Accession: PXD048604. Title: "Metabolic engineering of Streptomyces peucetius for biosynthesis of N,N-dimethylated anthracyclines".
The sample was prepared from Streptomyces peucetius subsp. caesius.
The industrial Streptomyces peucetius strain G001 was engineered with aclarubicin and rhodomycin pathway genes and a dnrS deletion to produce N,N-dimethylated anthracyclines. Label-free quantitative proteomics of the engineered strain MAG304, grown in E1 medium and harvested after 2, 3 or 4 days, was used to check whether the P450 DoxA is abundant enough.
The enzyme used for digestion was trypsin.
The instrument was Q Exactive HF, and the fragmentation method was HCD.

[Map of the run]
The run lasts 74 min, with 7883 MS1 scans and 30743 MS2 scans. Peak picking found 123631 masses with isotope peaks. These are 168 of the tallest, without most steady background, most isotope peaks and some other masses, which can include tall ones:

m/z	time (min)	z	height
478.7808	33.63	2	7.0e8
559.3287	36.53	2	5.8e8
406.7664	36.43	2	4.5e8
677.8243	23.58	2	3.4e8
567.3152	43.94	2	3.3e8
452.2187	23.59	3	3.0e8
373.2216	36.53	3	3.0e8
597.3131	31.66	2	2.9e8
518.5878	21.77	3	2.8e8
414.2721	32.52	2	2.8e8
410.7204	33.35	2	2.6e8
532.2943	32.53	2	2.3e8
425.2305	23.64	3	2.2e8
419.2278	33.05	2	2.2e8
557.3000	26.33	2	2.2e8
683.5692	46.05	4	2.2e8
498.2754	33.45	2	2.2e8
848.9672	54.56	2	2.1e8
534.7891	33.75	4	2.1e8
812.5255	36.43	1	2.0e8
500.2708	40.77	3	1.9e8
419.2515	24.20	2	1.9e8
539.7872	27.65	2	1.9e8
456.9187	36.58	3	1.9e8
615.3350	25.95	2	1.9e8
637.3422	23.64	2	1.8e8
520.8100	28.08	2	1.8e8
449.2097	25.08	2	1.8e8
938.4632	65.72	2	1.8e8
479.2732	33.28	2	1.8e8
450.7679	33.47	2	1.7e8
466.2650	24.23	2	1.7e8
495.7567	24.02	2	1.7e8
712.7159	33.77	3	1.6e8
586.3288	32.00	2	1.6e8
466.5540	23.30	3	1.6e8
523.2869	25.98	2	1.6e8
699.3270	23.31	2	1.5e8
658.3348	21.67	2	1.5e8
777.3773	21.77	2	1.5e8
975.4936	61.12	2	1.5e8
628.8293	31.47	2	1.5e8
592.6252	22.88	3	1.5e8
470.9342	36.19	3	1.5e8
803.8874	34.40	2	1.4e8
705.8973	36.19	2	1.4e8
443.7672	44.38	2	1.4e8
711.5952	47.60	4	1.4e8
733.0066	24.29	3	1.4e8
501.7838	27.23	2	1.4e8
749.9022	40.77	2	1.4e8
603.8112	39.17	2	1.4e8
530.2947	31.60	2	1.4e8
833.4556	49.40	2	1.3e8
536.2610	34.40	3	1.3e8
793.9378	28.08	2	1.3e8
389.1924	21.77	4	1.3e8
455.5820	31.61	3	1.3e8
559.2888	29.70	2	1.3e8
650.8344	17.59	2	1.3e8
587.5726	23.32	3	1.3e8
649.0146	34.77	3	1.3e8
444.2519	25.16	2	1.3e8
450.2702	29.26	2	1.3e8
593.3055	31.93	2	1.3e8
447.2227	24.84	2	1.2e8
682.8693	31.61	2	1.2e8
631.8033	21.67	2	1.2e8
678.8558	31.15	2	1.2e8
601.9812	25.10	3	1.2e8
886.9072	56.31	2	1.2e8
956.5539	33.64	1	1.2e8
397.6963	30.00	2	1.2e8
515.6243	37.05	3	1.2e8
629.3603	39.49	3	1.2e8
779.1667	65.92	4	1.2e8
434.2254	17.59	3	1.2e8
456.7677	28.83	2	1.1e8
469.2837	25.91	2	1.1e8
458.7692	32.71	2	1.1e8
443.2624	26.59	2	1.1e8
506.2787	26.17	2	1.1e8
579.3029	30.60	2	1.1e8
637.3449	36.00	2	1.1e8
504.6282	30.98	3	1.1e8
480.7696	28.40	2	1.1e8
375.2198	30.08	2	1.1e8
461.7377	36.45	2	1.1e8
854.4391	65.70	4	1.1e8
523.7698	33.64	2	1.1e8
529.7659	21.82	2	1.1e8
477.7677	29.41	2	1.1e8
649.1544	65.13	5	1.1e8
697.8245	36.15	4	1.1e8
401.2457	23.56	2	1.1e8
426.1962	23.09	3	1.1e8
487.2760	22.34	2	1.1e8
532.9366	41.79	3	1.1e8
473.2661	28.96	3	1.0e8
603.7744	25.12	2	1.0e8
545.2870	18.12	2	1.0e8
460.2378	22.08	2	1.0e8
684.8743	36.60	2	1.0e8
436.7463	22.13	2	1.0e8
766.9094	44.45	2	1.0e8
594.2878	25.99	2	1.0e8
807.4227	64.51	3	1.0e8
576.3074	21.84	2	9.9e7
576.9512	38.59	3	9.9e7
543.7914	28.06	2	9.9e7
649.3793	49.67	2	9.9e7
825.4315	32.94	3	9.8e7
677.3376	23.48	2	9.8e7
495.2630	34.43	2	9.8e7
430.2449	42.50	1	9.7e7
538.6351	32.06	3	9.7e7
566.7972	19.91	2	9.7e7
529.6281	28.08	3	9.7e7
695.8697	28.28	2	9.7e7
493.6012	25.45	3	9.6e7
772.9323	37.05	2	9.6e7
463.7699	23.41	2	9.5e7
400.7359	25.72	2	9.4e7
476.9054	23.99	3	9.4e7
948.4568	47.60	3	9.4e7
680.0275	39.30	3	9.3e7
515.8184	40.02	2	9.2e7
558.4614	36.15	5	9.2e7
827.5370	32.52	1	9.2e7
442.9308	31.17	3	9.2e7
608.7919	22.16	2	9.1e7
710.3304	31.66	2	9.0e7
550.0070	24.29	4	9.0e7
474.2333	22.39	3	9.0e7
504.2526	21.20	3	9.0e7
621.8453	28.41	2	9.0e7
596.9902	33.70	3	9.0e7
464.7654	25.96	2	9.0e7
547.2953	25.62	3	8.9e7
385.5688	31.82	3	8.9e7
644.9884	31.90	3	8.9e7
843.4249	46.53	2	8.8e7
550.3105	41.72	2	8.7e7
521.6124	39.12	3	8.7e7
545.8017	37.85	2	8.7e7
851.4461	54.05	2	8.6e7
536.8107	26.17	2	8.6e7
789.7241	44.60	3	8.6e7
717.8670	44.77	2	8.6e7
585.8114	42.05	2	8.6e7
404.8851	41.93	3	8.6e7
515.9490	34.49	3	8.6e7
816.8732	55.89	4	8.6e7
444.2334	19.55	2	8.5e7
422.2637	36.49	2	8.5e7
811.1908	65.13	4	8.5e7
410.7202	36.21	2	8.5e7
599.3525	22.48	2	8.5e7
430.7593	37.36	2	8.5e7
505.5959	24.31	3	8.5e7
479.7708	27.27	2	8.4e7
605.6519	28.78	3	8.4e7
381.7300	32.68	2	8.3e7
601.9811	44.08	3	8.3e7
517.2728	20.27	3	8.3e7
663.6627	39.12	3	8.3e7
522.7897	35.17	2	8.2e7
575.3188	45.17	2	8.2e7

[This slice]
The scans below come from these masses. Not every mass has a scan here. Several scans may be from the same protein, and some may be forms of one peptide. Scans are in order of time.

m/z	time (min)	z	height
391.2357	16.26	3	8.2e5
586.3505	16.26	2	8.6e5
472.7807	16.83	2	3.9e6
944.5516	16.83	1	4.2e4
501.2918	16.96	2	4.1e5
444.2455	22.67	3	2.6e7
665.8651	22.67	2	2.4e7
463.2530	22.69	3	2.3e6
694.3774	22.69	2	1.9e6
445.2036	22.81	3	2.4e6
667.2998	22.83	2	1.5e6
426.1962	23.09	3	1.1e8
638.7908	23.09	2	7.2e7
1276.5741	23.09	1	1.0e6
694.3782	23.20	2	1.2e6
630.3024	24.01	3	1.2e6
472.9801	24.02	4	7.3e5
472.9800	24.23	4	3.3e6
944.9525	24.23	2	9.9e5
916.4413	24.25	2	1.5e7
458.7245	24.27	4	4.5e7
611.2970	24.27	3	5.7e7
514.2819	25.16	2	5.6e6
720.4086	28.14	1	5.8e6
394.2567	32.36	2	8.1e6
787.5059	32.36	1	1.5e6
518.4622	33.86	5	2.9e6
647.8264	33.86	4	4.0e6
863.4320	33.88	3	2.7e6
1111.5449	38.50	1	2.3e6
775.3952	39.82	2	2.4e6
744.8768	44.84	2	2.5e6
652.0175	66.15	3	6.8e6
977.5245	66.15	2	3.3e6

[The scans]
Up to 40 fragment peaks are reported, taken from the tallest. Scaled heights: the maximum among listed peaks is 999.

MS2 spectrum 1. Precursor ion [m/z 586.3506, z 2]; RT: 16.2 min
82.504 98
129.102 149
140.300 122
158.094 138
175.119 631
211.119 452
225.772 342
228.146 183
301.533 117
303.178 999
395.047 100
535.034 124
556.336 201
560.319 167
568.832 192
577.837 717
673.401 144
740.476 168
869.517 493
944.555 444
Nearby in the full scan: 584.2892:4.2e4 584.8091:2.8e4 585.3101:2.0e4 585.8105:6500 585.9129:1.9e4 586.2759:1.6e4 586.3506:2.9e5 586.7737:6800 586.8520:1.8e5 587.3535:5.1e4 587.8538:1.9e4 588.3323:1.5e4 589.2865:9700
Fragment annotation: 175.12 [y1+ +R]; 303.18 [y2+ +Q]; 560.32 [y4+ +KE]; 673.40 [y5+ +I]; 944.56 [y8+ +ATV]; 228.15 [b2+ +AR]; 740.48 [b7+]; 869.52 [b8+ +E]; 158.09 [y1-NH3+]; 211.12 [b2-NH3+]; 577.84 [parent-NH3++]
Call: ARATVIKEQR
Est. probability: 0.99

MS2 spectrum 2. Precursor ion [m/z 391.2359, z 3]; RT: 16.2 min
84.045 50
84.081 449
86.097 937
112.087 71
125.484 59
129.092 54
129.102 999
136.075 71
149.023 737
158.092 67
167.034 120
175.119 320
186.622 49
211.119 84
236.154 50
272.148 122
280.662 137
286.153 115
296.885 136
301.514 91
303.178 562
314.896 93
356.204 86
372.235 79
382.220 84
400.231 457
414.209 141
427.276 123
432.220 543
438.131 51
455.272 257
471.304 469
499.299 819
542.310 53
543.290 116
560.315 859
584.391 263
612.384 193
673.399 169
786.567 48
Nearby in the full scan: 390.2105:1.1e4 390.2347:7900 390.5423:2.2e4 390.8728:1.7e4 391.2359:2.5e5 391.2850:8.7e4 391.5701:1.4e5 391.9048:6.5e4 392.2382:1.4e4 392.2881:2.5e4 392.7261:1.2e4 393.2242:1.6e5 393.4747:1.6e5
The same neutral mass as scan 1, at another charge and at about the same time. The peaks in common include scan 1's y1+, y2+, y4+ and y5+.
Fragment annotation: 175.12 [y1+ +R]; 303.18 [y2+ +Q]; 432.22 [y3+ +E]; 560.32 [y4+ +K]; 280.66 [y4++]; 673.40 [y5+ +I]; 400.23 [b4+]; 499.30 [b5+ +V]; 612.38 [b6+ +I]; 158.09 [y1-NH3+]; 286.15 [y2-NH3+]; 414.21 [y3-H2O+]; 542.31 [y4-H2O+]; 543.29 [y4-NH3+]; 272.15 [y4-NH3++]; 211.12 [b2-NH3+]; 382.22 [b4-H2O+]; 372.24 [a4+]; 471.30 [a5+]; 584.39 [a6+]; 84.05 [Imm-E-H2O]; 84.08 [Imm-K-NH3]; 86.10 [Imm-L/I]; 112.09 [Imm-R-NH3]
Call: ARATVIKEQR
Est. probability: 0.99

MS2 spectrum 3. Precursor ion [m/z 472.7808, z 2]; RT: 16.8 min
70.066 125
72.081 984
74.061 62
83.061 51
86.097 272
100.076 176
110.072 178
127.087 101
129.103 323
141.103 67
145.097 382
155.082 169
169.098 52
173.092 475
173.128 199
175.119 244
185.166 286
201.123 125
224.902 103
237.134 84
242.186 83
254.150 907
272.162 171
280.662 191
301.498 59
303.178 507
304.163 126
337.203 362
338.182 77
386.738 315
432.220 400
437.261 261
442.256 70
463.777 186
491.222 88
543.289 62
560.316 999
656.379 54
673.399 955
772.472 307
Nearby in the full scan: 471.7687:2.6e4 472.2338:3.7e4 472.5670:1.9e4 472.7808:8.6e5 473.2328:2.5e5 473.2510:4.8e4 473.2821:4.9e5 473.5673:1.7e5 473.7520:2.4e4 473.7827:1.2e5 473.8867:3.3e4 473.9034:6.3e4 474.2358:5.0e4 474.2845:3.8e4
Against scan 2, the neutral mass is about 227.14 Da lighter. The peaks in common include scan 2's y1+, y2+, y3+, y4+, y4++ and y5+. Moved by the same mass: scan 2's b4+ to 173.09 (b2+ here), b5+ to 272.16 (b3+ here).
Fragment annotation: 175.12 [y1+ +R]; 303.18 [y2+ +Q]; 432.22 [y3+ +E]; 560.32 [y4+ +K]; 280.66 [y4++]; 673.40 [y5+ +I]; 337.20 [y5++]; 772.47 [y6+ +V]; 386.74 [y6++]; 437.26 [y7++ +T]; 173.09 [b2+ +AT]; 272.16 [b3+ +V]; 543.29 [y4-NH3+]; 656.38 [y5-NH3+]; 155.08 [b2-H2O+]; 254.15 [b3-H2O+]; 145.10 [a2+]; 463.78 [parent-H2O++]; 173.13 [internal TV-CO]; 201.12 [internal TV]; 242.19 [internal IK]; 72.08 [Imm-V]; 74.06 [Imm-T]; 86.10 [Imm-L/I]
Call: ATVIKEQR
Est. probability: 0.99

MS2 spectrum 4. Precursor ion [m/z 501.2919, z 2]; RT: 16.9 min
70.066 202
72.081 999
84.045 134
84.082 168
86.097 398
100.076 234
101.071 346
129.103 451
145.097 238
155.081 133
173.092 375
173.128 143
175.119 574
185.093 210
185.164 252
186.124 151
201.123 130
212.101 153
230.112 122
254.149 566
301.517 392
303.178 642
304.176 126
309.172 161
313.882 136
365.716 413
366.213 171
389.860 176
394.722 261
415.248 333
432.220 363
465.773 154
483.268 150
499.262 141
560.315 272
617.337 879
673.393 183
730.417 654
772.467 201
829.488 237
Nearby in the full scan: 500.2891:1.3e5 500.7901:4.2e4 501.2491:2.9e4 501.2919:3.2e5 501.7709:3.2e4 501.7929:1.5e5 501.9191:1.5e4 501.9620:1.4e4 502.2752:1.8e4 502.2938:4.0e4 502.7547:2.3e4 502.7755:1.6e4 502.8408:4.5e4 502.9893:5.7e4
Relative to scan 3, this peptide measures about 57.02 Da heavier. Shared peaks include that scan's b2+, y1+, y2+ and y3+. Moved by the same mass, divided by the ion's charge: that scan's y4+ to 617.34, y4++ to 309.17, y5+ to 730.42, y5++ to 365.72, y6+ to 829.49.
Fragment annotation: 175.12 [y1+ +R]; 303.18 [y2+ +Q]; 432.22 [y3+ +E]; 617.34 [y4+ +K[Carbamidomethyl]]; 309.17 [y4++]; 730.42 [y5+ +I]; 365.72 [y5++]; 829.49 [y6+ +V]; 415.25 [y6++]; 465.77 [y7++ +T]; 173.09 [b2+ +AT]; 155.08 [b2-H2O+]; 254.15 [b3-H2O+]; 145.10 [a2+]; 173.13 [internal TV-CO]; 201.12 [internal TV]; 72.08 [Imm-V]; 84.05 [Imm-E-H2O]; 86.10 [Imm-L/I]; 101.07 [Imm-Q]
Call: ATVIK[Carbamidomethyl]EQR
Est. probability: 0.75

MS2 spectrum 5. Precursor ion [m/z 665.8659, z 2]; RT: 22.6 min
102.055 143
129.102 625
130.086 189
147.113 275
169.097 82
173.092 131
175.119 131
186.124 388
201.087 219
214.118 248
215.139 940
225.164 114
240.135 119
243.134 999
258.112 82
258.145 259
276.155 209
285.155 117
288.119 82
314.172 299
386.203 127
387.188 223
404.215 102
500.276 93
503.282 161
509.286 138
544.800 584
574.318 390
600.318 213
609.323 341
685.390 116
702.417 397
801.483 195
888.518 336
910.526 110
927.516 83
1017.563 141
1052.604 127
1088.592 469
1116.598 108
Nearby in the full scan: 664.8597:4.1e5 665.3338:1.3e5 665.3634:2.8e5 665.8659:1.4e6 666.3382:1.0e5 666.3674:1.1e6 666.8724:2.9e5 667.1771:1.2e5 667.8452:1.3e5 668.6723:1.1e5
Fragment annotation: 147.11 [y1+ +K]; 276.16 [y2+ +E]; 404.22 [y3+ +Q]; 503.28 [y4+ +V]; 574.32 [y5+ +A]; 702.42 [y6+ +K]; 801.48 [y7+ +V]; 888.52 [y8+ +S]; 1017.56 [y9+ +E]; 509.29 [y9++]; 1088.59 [y10+ +A]; 544.80 [y10++]; 609.32 [y11++ +E]; 243.13 [b2+ +IE]; 314.17 [b3+ +A]; 927.52 [b9+]; 129.10 [y1-H2O+]; 130.09 [y1-NH3+]; 258.15 [y2-H2O+]; 386.20 [y3-H2O+]; 387.19 [y3-NH3+]; 685.39 [y6-NH3+]; 500.28 [y9-H2O++]; 600.32 [y11-H2O++]; 215.14 [a2+]; 173.09 [internal EA-CO]; 201.09 [internal EA]; 288.12 [internal AES]; 102.06 [Imm-E]
Call: IEAESVKAVQEK
Est. probability: 0.99

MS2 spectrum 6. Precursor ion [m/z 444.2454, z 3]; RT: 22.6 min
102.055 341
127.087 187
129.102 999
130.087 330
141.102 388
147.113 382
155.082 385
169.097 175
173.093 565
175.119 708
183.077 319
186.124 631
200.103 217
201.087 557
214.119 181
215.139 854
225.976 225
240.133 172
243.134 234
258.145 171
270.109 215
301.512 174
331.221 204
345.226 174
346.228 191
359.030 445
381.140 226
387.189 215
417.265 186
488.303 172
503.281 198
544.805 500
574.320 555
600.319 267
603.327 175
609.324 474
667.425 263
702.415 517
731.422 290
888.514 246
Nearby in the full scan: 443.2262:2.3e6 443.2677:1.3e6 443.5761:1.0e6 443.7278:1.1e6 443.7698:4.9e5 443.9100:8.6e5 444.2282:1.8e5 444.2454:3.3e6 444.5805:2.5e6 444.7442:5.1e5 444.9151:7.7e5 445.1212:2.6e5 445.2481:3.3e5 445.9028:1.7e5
Same neutral mass as scan 5, at another charge and at about the same time. Recurring here: scan 5's b2+, y1+, y4+, y5+, y6+, y8+, y10++ and y11++.
Fragment annotation: 147.11 [y1+ +K]; 503.28 [y4+ +VQE]; 574.32 [y5+ +A]; 702.42 [y6+ +K]; 888.51 [y8+ +SV]; 544.81 [y10++ +AE]; 609.32 [y11++ +E]; 243.13 [b2+ +IE]; 129.10 [y1-H2O+]; 130.09 [y1-NH3+]; 258.15 [y2-H2O+]; 387.19 [y3-NH3+]; 600.32 [y11-H2O++]; 215.14 [a2+]; 102.06 [Imm-E]
Call: IEAESVKAVQEK
Est. probability: 0.99

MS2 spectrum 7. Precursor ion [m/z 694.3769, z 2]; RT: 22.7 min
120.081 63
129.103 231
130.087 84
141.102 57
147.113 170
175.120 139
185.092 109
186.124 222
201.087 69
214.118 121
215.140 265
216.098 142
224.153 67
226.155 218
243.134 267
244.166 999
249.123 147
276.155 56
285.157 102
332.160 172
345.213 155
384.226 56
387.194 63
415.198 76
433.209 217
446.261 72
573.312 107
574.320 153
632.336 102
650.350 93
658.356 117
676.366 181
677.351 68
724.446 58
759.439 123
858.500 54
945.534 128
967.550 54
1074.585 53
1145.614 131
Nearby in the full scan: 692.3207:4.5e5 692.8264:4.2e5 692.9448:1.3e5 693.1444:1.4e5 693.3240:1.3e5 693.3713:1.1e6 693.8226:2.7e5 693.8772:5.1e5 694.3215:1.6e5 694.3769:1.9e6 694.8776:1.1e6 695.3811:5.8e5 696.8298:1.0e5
Relative to scan 5, this peptide measures about 57.02 Da heavier. The peaks in common include scan 5's b2+, y1+, y2+ and y5+. Shifted by that mass: scan 5's y6+ to 759.44, y7+ to 858.50, y8+ to 945.53, y9+ to 1074.59, y10+ to 1145.61.
Fragment annotation: 147.11 [y1+ +K]; 276.16 [y2+ +E]; 574.32 [y5+ +AVQ]; 759.44 [y6+ +K[Carbamidomethyl]]; 858.50 [y7+ +V]; 945.53 [y8+ +S]; 1074.59 [y9+ +E]; 1145.61 [y10+ +A]; 573.31 [y10++]; 243.13 [b2+ +IE]; 129.10 [y1-H2O+]; 130.09 [y1-NH3+]; 215.14 [a2+]
Call: IEAESVK[Carbamidomethyl]AVQEK
Est. probability: 0.90

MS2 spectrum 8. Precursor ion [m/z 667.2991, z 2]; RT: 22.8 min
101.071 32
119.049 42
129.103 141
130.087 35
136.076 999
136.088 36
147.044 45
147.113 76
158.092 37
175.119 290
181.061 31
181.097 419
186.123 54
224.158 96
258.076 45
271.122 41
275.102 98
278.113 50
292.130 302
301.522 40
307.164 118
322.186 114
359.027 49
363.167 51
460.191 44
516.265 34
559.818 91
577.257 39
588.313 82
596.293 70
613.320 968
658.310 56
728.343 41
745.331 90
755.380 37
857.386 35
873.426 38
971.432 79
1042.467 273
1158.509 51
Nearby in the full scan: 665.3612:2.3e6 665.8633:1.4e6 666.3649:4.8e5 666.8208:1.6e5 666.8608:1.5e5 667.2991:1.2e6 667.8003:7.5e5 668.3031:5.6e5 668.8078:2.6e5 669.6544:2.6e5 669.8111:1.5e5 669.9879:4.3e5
Fragment annotation: 175.12 [y1+ +R]; 322.19 [y2+ +F]; 516.27 [y3+ +H[Carbamidomethyl]]; 613.32 [y4+ +P]; 728.34 [y5+ +D]; 857.39 [y6+ +E]; 971.43 [y7+ +N]; 1042.47 [y8+ +A]; 292.13 [b2+ +YQ]; 363.17 [b3+ +A]; 158.09 [y1-NH3+]; 596.29 [y4-NH3+]; 577.26 [y9-NH3++]; 275.10 [b2-NH3+]; 101.07 [Imm-Q]; 136.08 [Imm-Y]
Call: YQANEDPH[Carbamidomethyl]FR
Est. probability: 0.90

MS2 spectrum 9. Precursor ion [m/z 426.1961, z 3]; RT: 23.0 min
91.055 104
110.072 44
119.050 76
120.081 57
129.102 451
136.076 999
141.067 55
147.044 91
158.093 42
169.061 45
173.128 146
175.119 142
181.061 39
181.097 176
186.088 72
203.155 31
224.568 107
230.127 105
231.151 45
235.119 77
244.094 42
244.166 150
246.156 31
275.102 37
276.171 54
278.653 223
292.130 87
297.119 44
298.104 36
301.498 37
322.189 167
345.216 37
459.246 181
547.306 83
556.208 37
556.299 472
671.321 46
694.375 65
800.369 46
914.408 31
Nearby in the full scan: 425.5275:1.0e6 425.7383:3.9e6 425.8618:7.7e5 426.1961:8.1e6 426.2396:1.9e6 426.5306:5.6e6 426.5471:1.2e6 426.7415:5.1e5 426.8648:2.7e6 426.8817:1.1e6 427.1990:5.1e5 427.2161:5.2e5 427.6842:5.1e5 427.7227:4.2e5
Against scan 8, the neutral mass is about 57.02 Da lighter. The peaks in common include that scan's b2+, y1+ and y2+. Moved by the same mass: that scan's y3+ to 459.25, y4+ to 556.30, y5+ to 671.32, y6+ to 800.37, y7+ to 914.41.
Fragment annotation: 175.12 [y1+ +R]; 322.19 [y2+ +F]; 459.25 [y3+ +H]; 230.13 [y3++]; 556.30 [y4+ +P]; 278.65 [y4++]; 671.32 [y5+ +D]; 800.37 [y6+ +E]; 914.41 [y7+ +N]; 292.13 [b2+ +YQ]; 158.09 [y1-NH3+]; 275.10 [b2-NH3+]; 186.09 [internal AN]; 235.12 [internal PH]; 244.09 [internal NE]; 110.07 [Imm-H]; 120.08 [Imm-F]; 136.08 [Imm-Y]
Call: YQANEDPHFR
Est. probability: 0.99

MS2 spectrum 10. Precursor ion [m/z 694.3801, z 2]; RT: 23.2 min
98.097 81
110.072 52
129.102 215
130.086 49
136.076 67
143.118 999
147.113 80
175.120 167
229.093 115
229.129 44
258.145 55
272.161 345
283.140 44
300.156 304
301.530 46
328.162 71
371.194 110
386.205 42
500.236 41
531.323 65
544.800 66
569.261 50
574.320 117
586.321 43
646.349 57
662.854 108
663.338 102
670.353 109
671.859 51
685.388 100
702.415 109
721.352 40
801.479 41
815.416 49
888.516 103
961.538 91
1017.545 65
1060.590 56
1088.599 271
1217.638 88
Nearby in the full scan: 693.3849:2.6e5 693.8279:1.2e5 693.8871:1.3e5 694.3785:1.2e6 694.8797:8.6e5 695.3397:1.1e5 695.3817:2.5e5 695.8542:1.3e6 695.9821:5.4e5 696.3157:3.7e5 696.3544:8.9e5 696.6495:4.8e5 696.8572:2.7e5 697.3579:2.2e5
Relative to scan 5, this peptide measures about 57.03 Da heavier. Shared peaks include scan 5's y1+, y5+, y6+, y7+, y8+, y9+, y10+ and y10++. Moved by the same mass: that scan's b2+ to 300.16, b3+ to 371.19.
Fragment annotation: 147.11 [y1+ +K]; 574.32 [y5+]; 702.42 [y6+ +K]; 801.48 [y7+ +V]; 888.52 [y8+ +S]; 1017.55 [y9+ +E]; 1088.60 [y10+ +A]; 544.80 [y10++]; 1217.64 [y11+ +E]; 300.16 [b2+ +[Carbamidomethyl]-IE]; 371.19 [b3+ +A]; 500.24 [b4+ +E]; 129.10 [y1-H2O+]; 130.09 [y1-NH3+]; 258.15 [y2-H2O+]; 386.21 [y3-H2O+]; 685.39 [y6-NH3+]; 569.26 [b5-H2O+]; 143.12 [a1+]; 272.16 [a2+]
Call: [Carbamidomethyl]-IEAESVKAVQEK
Est. probability: 0.80

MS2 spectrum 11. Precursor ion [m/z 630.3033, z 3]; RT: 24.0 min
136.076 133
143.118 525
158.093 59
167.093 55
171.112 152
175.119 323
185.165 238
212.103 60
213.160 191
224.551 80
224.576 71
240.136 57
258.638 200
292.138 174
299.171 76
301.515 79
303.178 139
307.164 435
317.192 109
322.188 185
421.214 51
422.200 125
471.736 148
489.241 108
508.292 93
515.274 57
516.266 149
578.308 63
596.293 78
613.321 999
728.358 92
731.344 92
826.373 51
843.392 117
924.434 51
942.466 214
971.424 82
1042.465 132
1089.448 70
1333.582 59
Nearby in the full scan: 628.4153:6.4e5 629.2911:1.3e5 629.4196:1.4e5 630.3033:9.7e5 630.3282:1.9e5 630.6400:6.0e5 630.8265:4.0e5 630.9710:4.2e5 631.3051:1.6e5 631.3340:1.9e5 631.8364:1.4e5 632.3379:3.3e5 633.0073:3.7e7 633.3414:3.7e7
Compared with scan 8, the neutral mass is about 555.30 Da heavier. Shared peaks include scan 8's y1+, y2+, y3+, y4+, y7+ and y8+.
Fragment annotation: 175.12 [y1+ +R]; 322.19 [y2+ +F]; 516.27 [y3+ +H[Carbamidomethyl]]; 258.64 [y3++]; 613.32 [y4+ +P]; 307.16 [y4++]; 971.42 [y7+ +NED]; 1042.47 [y8+ +A]; 1333.58 [y10+ +YQ]; 731.34 [y11++ +K]; 171.11 [b2+ +AV]; 299.17 [b3+ +Q]; 158.09 [y1-NH3+]; 596.29 [y4-NH3+]; 143.12 [a2+]; 292.14 [internal PH[Carbamidomethyl]]; 136.08 [Imm-Y]
Call: AVQEKYQANEDPH[Carbamidomethyl]FR
Est. probability: 0.90

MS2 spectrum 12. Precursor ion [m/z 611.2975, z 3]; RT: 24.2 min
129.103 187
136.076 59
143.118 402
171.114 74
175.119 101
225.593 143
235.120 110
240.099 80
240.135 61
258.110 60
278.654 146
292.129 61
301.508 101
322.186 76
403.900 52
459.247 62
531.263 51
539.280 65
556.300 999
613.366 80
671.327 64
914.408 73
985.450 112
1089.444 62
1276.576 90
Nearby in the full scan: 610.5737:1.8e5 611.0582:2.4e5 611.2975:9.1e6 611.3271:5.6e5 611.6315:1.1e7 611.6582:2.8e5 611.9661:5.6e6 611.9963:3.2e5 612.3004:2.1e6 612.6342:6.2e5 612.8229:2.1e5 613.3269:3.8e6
Relative to scan 11, this peptide measures about 57.02 Da lighter. Shared peaks include that scan's b2+, y1+ and y2+. Moved by the same mass: that scan's y3+ to 459.25, y7+ to 914.41, y8+ to 985.45.
Fragment annotation: 175.12 [y1+ +R]; 322.19 [y2+ +F]; 459.25 [y3+ +H]; 671.33 [y5+ +DP]; 914.41 [y7+ +NE]; 985.45 [y8+ +A]; 171.11 [b2+ +AV]; 556.30 [b5+ +QEK]; 278.65 [b5++]; 1276.58 [b11+]; 539.28 [b5-NH3+]; 143.12 [a2+]; 235.12 [internal PH]; 240.10 [internal QE-H2O]; 258.11 [internal QE]; 292.13 [internal YQ]; 136.08 [Imm-Y]
Call: AVQEKYQANEDPHFR
Est. probability: 0.99

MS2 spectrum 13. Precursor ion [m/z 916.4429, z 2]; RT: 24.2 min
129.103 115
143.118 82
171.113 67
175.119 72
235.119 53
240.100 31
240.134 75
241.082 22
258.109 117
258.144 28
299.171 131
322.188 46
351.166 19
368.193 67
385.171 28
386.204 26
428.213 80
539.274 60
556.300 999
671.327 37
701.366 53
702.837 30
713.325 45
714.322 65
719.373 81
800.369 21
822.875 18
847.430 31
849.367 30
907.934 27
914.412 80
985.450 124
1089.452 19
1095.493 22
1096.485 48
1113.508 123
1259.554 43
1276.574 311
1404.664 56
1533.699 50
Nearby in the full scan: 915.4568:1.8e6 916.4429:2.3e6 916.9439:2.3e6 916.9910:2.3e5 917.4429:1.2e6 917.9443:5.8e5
The same neutral mass as scan 12, at another charge and at about the same time. Shared peaks include scan 12's b2+, b11+, y1+, y2+, y5+, y7+ and y8+.
Fragment annotation: 175.12 [y1+ +R]; 322.19 [y2+ +F]; 671.33 [y5+ +DPH]; 800.37 [y6+ +E]; 914.41 [y7+ +N]; 985.45 [y8+ +A]; 1113.51 [y9+ +Q]; 1404.66 [y11+ +KY]; 702.84 [y11++]; 1533.70 [y12+ +E]; 171.11 [b2+ +AV]; 299.17 [b3+ +Q]; 428.21 [b4+ +E]; 719.37 [b6+ +KY]; 847.43 [b7+ +Q]; 1276.57 [b11+]; 1095.49 [y9-H2O+]; 1096.49 [y9-NH3+]; 822.88 [y13-NH3++]; 701.37 [b6-H2O+]; 1259.55 [b11-NH3+]; 143.12 [a2+]; 907.93 [parent-NH3++]; 235.12 [internal PH]; 240.10 [internal QE-H2O]; 240.13 [internal EK-H2O]; 258.11 [internal QE]; 258.14 [internal EK]; 368.19 [internal QEK-H2O]; 386.20 [internal QEK]
Call: AVQEKYQANEDPHFR
Est. probability: 0.99

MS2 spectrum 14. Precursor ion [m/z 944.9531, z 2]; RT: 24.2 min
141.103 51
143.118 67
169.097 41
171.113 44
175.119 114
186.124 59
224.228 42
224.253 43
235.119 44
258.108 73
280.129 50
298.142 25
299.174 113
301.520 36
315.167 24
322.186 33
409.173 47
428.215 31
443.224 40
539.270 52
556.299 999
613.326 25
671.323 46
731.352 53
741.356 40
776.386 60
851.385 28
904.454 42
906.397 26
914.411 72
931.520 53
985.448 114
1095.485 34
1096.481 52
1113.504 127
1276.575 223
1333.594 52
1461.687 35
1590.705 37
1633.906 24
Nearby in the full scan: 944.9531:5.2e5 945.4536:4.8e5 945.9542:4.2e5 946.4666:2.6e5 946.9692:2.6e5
The same neutral mass as scan 11, in a different charge state and at about the same time. A modification may sit on another residue here, which would move the fragments between the two sites. Recurring here: scan 11's b2+, b3+, y1+, y2+ and y11++.
Fragment annotation: 175.12 [y1+ +R]; 322.19 [y2+ +F]; 556.30 [y4+ +PH]; 671.32 [y5+ +D]; 914.41 [y7+ +NE]; 985.45 [y8+ +A]; 1113.50 [y9+ +Q]; 1276.58 [y10+ +Y]; 1461.69 [y11+ +K[Carbamidomethyl]]; 731.35 [y11++]; 1590.71 [y12+ +E]; 171.11 [b2+ +AV]; 299.17 [b3+ +Q]; 428.22 [b4+ +E]; 613.33 [b5+ +K[Carbamidomethyl]]; 776.39 [b6+ +Y]; 904.45 [b7+ +Q]; 1333.59 [b11+]; 539.27 [y4-NH3+]; 1095.49 [y9-H2O+]; 1096.48 [y9-NH3+]; 851.39 [y13-NH3++]; 143.12 [a2+]; 235.12 [internal PH]; 258.11 [internal QE]; 315.17 [internal EK[Carbamidomethyl]]; 443.22 [internal QEK[Carbamidomethyl]]
Call: AVQEK[Carbamidomethyl]YQANEDPHFR
Est. probability: 0.90

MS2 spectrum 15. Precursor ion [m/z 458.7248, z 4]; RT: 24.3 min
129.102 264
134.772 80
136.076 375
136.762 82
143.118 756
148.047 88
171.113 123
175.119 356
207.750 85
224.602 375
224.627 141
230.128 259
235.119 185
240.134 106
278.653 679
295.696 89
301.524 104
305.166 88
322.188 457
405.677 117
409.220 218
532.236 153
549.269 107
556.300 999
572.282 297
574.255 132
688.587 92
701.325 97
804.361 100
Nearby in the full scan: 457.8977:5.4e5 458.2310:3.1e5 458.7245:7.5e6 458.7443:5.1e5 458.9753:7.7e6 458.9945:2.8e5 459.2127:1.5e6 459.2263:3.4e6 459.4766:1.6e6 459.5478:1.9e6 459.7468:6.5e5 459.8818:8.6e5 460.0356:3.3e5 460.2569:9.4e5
The same neutral mass as scan 12, at another charge and at about the same time. Recurring here: scan 12's b2+, b5+, b5++, y1+ and y2+.
Fragment annotation: 175.12 [y1+ +R]; 322.19 [y2+ +F]; 230.13 [y3++ +H]; 171.11 [b2+ +AV]; 556.30 [b5+ +QEK]; 278.65 [b5++]; 305.17 [y2-NH3+]; 572.28 [b10-H2O++]; 143.12 [a2+]; 235.12 [internal PH]; 549.27 [internal QEKY]; 136.08 [Imm-Y]
Call: AVQEKYQANEDPHFR
Est. probability: 0.90

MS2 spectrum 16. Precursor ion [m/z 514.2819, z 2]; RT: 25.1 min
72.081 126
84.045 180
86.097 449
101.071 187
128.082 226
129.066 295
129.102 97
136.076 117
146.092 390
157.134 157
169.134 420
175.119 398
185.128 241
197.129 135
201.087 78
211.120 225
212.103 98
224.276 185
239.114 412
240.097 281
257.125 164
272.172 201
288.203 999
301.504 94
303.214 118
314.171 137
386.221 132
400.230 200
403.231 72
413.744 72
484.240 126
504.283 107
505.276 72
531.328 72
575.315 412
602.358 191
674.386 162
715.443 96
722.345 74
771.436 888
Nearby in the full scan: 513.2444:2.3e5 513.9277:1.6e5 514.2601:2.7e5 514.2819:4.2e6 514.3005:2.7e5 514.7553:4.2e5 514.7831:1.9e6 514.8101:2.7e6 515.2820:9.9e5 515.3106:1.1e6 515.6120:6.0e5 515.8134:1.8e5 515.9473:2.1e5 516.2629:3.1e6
Fragment annotation: 175.12 [y1+ +R]; 288.20 [y2+ +L]; 403.23 [y3+ +D]; 504.28 [y4+ +T]; 575.32 [y5+ +A]; 674.39 [y6+ +V]; 771.44 [y7+ +P]; 386.22 [y7++]; 257.13 [b2+ +QQ]; 239.11 [b2-H2O+]; 240.10 [b2-NH3+]; 722.35 [b7-H2O+]; 101.07 [a1+]; 505.28 [parent-H2O++]; 169.13 [internal PV-CO]; 197.13 [internal PV]; 484.24 [internal PVATD]; 72.08 [Imm-V]; 84.05 [Imm-Q-NH3]; 86.10 [Imm-L/I]
Call: QQPVATDLR
Est. probability: 0.99
Probably mixed in: IAEIAVEKR, charge 2, m/z 514.81; its peaks: 185.13 [b2+]; 303.21 [y2+]; 314.17 [b3+]; 531.33 [y4+]; 602.36 [y5+]; 715.44 [y6+]

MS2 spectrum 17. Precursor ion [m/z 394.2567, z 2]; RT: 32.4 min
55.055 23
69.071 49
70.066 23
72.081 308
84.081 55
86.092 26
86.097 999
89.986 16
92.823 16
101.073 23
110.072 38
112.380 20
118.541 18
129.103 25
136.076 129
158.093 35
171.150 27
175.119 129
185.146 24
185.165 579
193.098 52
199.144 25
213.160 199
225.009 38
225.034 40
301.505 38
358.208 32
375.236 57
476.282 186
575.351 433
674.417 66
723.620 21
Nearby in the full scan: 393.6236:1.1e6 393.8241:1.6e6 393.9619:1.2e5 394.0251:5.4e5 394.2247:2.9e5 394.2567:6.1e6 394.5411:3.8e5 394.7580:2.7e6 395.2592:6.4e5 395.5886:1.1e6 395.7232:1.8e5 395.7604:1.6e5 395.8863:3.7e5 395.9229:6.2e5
Fragment annotation: 175.12 [y1+ +R]; 375.24 [y3+ +SL]; 476.28 [y4+ +T]; 575.35 [y5+ +V]; 674.42 [y6+ +V]; 213.16 [b2+ +IV]; 158.09 [y1-NH3+]; 358.21 [y3-NH3+]; 185.17 [a2+]; 171.15 [internal VV-CO]; 199.14 [internal VV]; 72.08 [Imm-V]; 86.10 [Imm-L/I]
Call: IVVTSLR
Est. probability: 0.98

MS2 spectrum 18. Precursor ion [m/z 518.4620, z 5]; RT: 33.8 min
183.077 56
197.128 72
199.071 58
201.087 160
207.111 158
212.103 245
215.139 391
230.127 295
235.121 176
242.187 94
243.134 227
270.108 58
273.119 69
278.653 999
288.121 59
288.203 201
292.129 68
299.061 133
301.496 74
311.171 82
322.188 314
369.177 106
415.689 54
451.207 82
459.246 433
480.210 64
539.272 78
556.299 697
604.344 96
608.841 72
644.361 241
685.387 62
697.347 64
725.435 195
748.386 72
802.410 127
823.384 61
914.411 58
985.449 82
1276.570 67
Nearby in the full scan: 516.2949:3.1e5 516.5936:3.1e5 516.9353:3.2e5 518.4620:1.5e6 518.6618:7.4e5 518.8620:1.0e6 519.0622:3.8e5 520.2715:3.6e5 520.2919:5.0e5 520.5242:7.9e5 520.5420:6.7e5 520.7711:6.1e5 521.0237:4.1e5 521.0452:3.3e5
Against scan 14, this peptide measures about 699.38 Da heavier. The peaks in common include that scan's y2+, y4+, y7+, y8+ and y10+.
Fragment annotation: 322.19 [y2+ +FR]; 459.25 [y3+ +H]; 230.13 [y3++]; 556.30 [y4+ +P]; 278.65 [y4++]; 914.41 [y7+ +NED]; 985.45 [y8+ +A]; 1276.57 [y10+ +YQ]; 243.13 [b2+ +IE]; 539.27 [y4-NH3+]; 215.14 [a2+]; 183.08 [internal EA-H2O]; 201.09 [internal EA]; 235.12 [internal PH]; 270.11 [internal AES-H2O]; 288.12 [internal AES]; 292.13 [internal YQ]
Call: IEAESVKAVQEKYQANEDPHFR
Est. probability: 0.90

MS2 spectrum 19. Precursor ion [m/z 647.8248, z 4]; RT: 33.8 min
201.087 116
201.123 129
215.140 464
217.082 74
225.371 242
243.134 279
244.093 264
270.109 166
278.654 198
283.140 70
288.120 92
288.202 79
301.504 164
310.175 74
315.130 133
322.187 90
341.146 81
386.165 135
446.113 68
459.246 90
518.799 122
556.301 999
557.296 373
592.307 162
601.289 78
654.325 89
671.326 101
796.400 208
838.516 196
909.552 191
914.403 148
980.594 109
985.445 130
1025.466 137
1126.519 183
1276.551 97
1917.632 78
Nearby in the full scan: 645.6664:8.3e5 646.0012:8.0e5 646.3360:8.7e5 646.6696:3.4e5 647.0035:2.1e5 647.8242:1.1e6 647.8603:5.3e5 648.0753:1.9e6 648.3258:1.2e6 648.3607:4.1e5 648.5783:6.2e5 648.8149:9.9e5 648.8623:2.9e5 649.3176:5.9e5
The same neutral mass as scan 18, at another charge and at about the same time. The peaks in common include that scan's b2+, y2+, y3+, y4+, y4++, y7+ and y8+.
Fragment annotation: 322.19 [y2+ +FR]; 459.25 [y3+ +H]; 556.30 [y4+ +P]; 278.65 [y4++]; 671.33 [y5+ +D]; 914.40 [y7+ +NE]; 985.45 [y8+ +A]; 243.13 [b2+ +IE]; 215.14 [a2+]; 201.09 [internal EA]; 217.08 [internal ES]; 244.09 [internal NE]; 270.11 [internal AES-H2O]; 288.12 [internal AES]; 315.13 [internal ANE]
Call: IEAESVKAVQEKYQANEDPHFR
Est. probability: 0.90

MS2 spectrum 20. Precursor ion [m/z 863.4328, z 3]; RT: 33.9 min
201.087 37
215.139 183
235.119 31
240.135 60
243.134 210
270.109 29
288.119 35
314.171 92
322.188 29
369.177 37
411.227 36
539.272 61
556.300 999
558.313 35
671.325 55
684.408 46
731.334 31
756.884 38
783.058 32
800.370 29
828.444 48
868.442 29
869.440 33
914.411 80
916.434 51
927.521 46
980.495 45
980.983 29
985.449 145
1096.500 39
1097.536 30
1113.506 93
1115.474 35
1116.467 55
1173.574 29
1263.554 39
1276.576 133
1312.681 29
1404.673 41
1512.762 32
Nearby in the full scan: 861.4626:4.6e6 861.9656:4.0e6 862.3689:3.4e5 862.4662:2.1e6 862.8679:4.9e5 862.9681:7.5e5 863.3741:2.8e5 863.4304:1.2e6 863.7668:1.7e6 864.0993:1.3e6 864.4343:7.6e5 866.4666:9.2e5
Same neutral mass as scan 18, in a different charge state and at about the same time. Recurring here: that scan's b2+, y2+, y4+, y7+, y8+ and y10+.
Fragment annotation: 322.19 [y2+ +FR]; 556.30 [y4+ +PH]; 671.33 [y5+ +D]; 800.37 [y6+ +E]; 914.41 [y7+ +N]; 985.45 [y8+ +A]; 1113.51 [y9+ +Q]; 1276.58 [y10+ +Y]; 1404.67 [y11+ +K]; 916.43 [y15++]; 980.50 [y16++ +K]; 1173.57 [y20++]; 243.13 [b2+ +IE]; 314.17 [b3+ +A]; 828.44 [b8+]; 927.52 [b9+ +V]; 539.27 [y4-NH3+]; 215.14 [a2+]; 201.09 [internal EA]; 235.12 [internal PH]; 270.11 [internal AES-H2O]; 288.12 [internal AES]
Call: IEAESVKAVQEKYQANEDPHFR
Est. probability: 0.99

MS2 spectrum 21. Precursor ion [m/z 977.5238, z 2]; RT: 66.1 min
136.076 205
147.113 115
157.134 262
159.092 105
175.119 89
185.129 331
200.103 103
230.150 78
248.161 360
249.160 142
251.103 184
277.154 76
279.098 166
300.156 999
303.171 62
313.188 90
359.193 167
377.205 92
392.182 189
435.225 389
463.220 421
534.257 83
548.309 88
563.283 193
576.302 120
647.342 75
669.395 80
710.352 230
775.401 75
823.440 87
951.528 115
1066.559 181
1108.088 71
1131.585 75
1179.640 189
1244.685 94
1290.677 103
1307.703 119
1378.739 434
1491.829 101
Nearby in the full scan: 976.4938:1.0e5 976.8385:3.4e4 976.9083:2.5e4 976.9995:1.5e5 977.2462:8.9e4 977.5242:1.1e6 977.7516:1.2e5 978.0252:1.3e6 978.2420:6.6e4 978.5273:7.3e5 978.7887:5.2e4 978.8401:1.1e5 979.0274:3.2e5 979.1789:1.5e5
Fragment annotation: 147.11 [y1+ +K]; 248.16 [y2+ +T]; 377.21 [y3+ +E]; 563.28 [y4+ +W]; 710.35 [y5+ +F]; 823.44 [y6+ +I]; 951.53 [y7+ +K]; 1066.56 [y8+ +D]; 1179.64 [y9+ +I]; 1307.70 [y10+ +Q]; 1378.74 [y11+ +A]; 1491.83 [y12+ +I]; 185.13 [b2+ +AL]; 300.16 [b3+ +D]; 463.22 [b4+ +Y]; 576.30 [b5+ +I]; 647.34 [b6+ +A]; 775.40 [b7+ +Q]; 1244.69 [b11+]; 230.15 [y2-H2O+]; 359.19 [y3-H2O+]; 1290.68 [y10-NH3+]; 157.13 [a2+]; 435.23 [a4+]; 548.31 [a5+]; 200.10 [internal AQ]; 249.16 [internal YI-CO]; 251.10 [internal DY-CO]; 277.15 [internal YI]; 279.10 [internal DY]; 313.19 [internal IAQ]; 392.18 [internal LDY]; 136.08 [Imm-Y]; 159.09 [Imm-W]
Call: ALDYIAQIDKIFWETK
Est. probability: 0.99

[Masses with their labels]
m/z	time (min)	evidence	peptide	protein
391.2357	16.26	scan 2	ARATVIKEQR	sodN
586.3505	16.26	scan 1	ARATVIKEQR	sodN
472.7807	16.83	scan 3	ATVIKEQR	sodN
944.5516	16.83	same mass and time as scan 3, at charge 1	ATVIKEQR	sodN
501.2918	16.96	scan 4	ATVIK[Carbamidomethyl]EQR (uncertain)	sodN, if the peptide is right
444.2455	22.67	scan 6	IEAESVKAVQEK	sodN
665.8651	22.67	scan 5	IEAESVKAVQEK	sodN
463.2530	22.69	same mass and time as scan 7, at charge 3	IEAESVK[Carbamidomethyl]AVQEK	sodN
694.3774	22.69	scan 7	IEAESVK[Carbamidomethyl]AVQEK	sodN
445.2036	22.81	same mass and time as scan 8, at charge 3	YQANEDPH[Carbamidomethyl]FR	sodN
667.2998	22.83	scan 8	YQANEDPH[Carbamidomethyl]FR	sodN
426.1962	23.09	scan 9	YQANEDPHFR	sodN
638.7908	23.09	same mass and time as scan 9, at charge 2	YQANEDPHFR	sodN
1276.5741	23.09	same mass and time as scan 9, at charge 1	YQANEDPHFR	sodN
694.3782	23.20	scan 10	[Carbamidomethyl]-IEAESVKAVQEK (uncertain)	sodN, if the peptide is right
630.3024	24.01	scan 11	AVQEKYQANEDPH[Carbamidomethyl]FR	sodN
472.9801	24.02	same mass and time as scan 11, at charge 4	AVQEKYQANEDPH[Carbamidomethyl]FR	sodN
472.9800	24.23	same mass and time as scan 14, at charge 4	AVQEK[Carbamidomethyl]YQANEDPHFR	sodN
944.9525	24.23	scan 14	AVQEK[Carbamidomethyl]YQANEDPHFR	sodN
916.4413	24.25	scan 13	AVQEKYQANEDPHFR	sodN
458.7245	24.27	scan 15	AVQEKYQANEDPHFR	sodN
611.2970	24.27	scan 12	AVQEKYQANEDPHFR	sodN
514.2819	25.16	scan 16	QQPVATDLR	phoU
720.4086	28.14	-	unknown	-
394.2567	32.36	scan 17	IVVTSLR	phoU
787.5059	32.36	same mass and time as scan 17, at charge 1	IVVTSLR	phoU
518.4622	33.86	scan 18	IEAESVKAVQEKYQANEDPHFR	sodN
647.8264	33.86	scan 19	IEAESVKAVQEKYQANEDPHFR	sodN
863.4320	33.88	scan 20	IEAESVKAVQEKYQANEDPHFR	sodN
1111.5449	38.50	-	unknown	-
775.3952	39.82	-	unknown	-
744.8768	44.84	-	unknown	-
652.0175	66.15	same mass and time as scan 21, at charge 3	ALDYIAQIDKIFWETK	sodN
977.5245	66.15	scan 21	ALDYIAQIDKIFWETK	sodN

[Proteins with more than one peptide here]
- Scans 1, 2, 3, 5, 6, 7, 8, 9, 11, 12, 13, 14, 15, 18, 19, 20 and 21: 7 peptides of Superoxide dismutase, Ni (sodN, A0ABY6IBF2). These scans cover residues 30-61 and 114-129 of its 131 residues. Scans 4 and 10 may belong here too.
- Scans 16 and 17: 2 peptides of Phosphate-specific transport system accessory protein PhoU (phoU, A0ABY6IB56). These scans cover residues 70-85 of its 225 residues.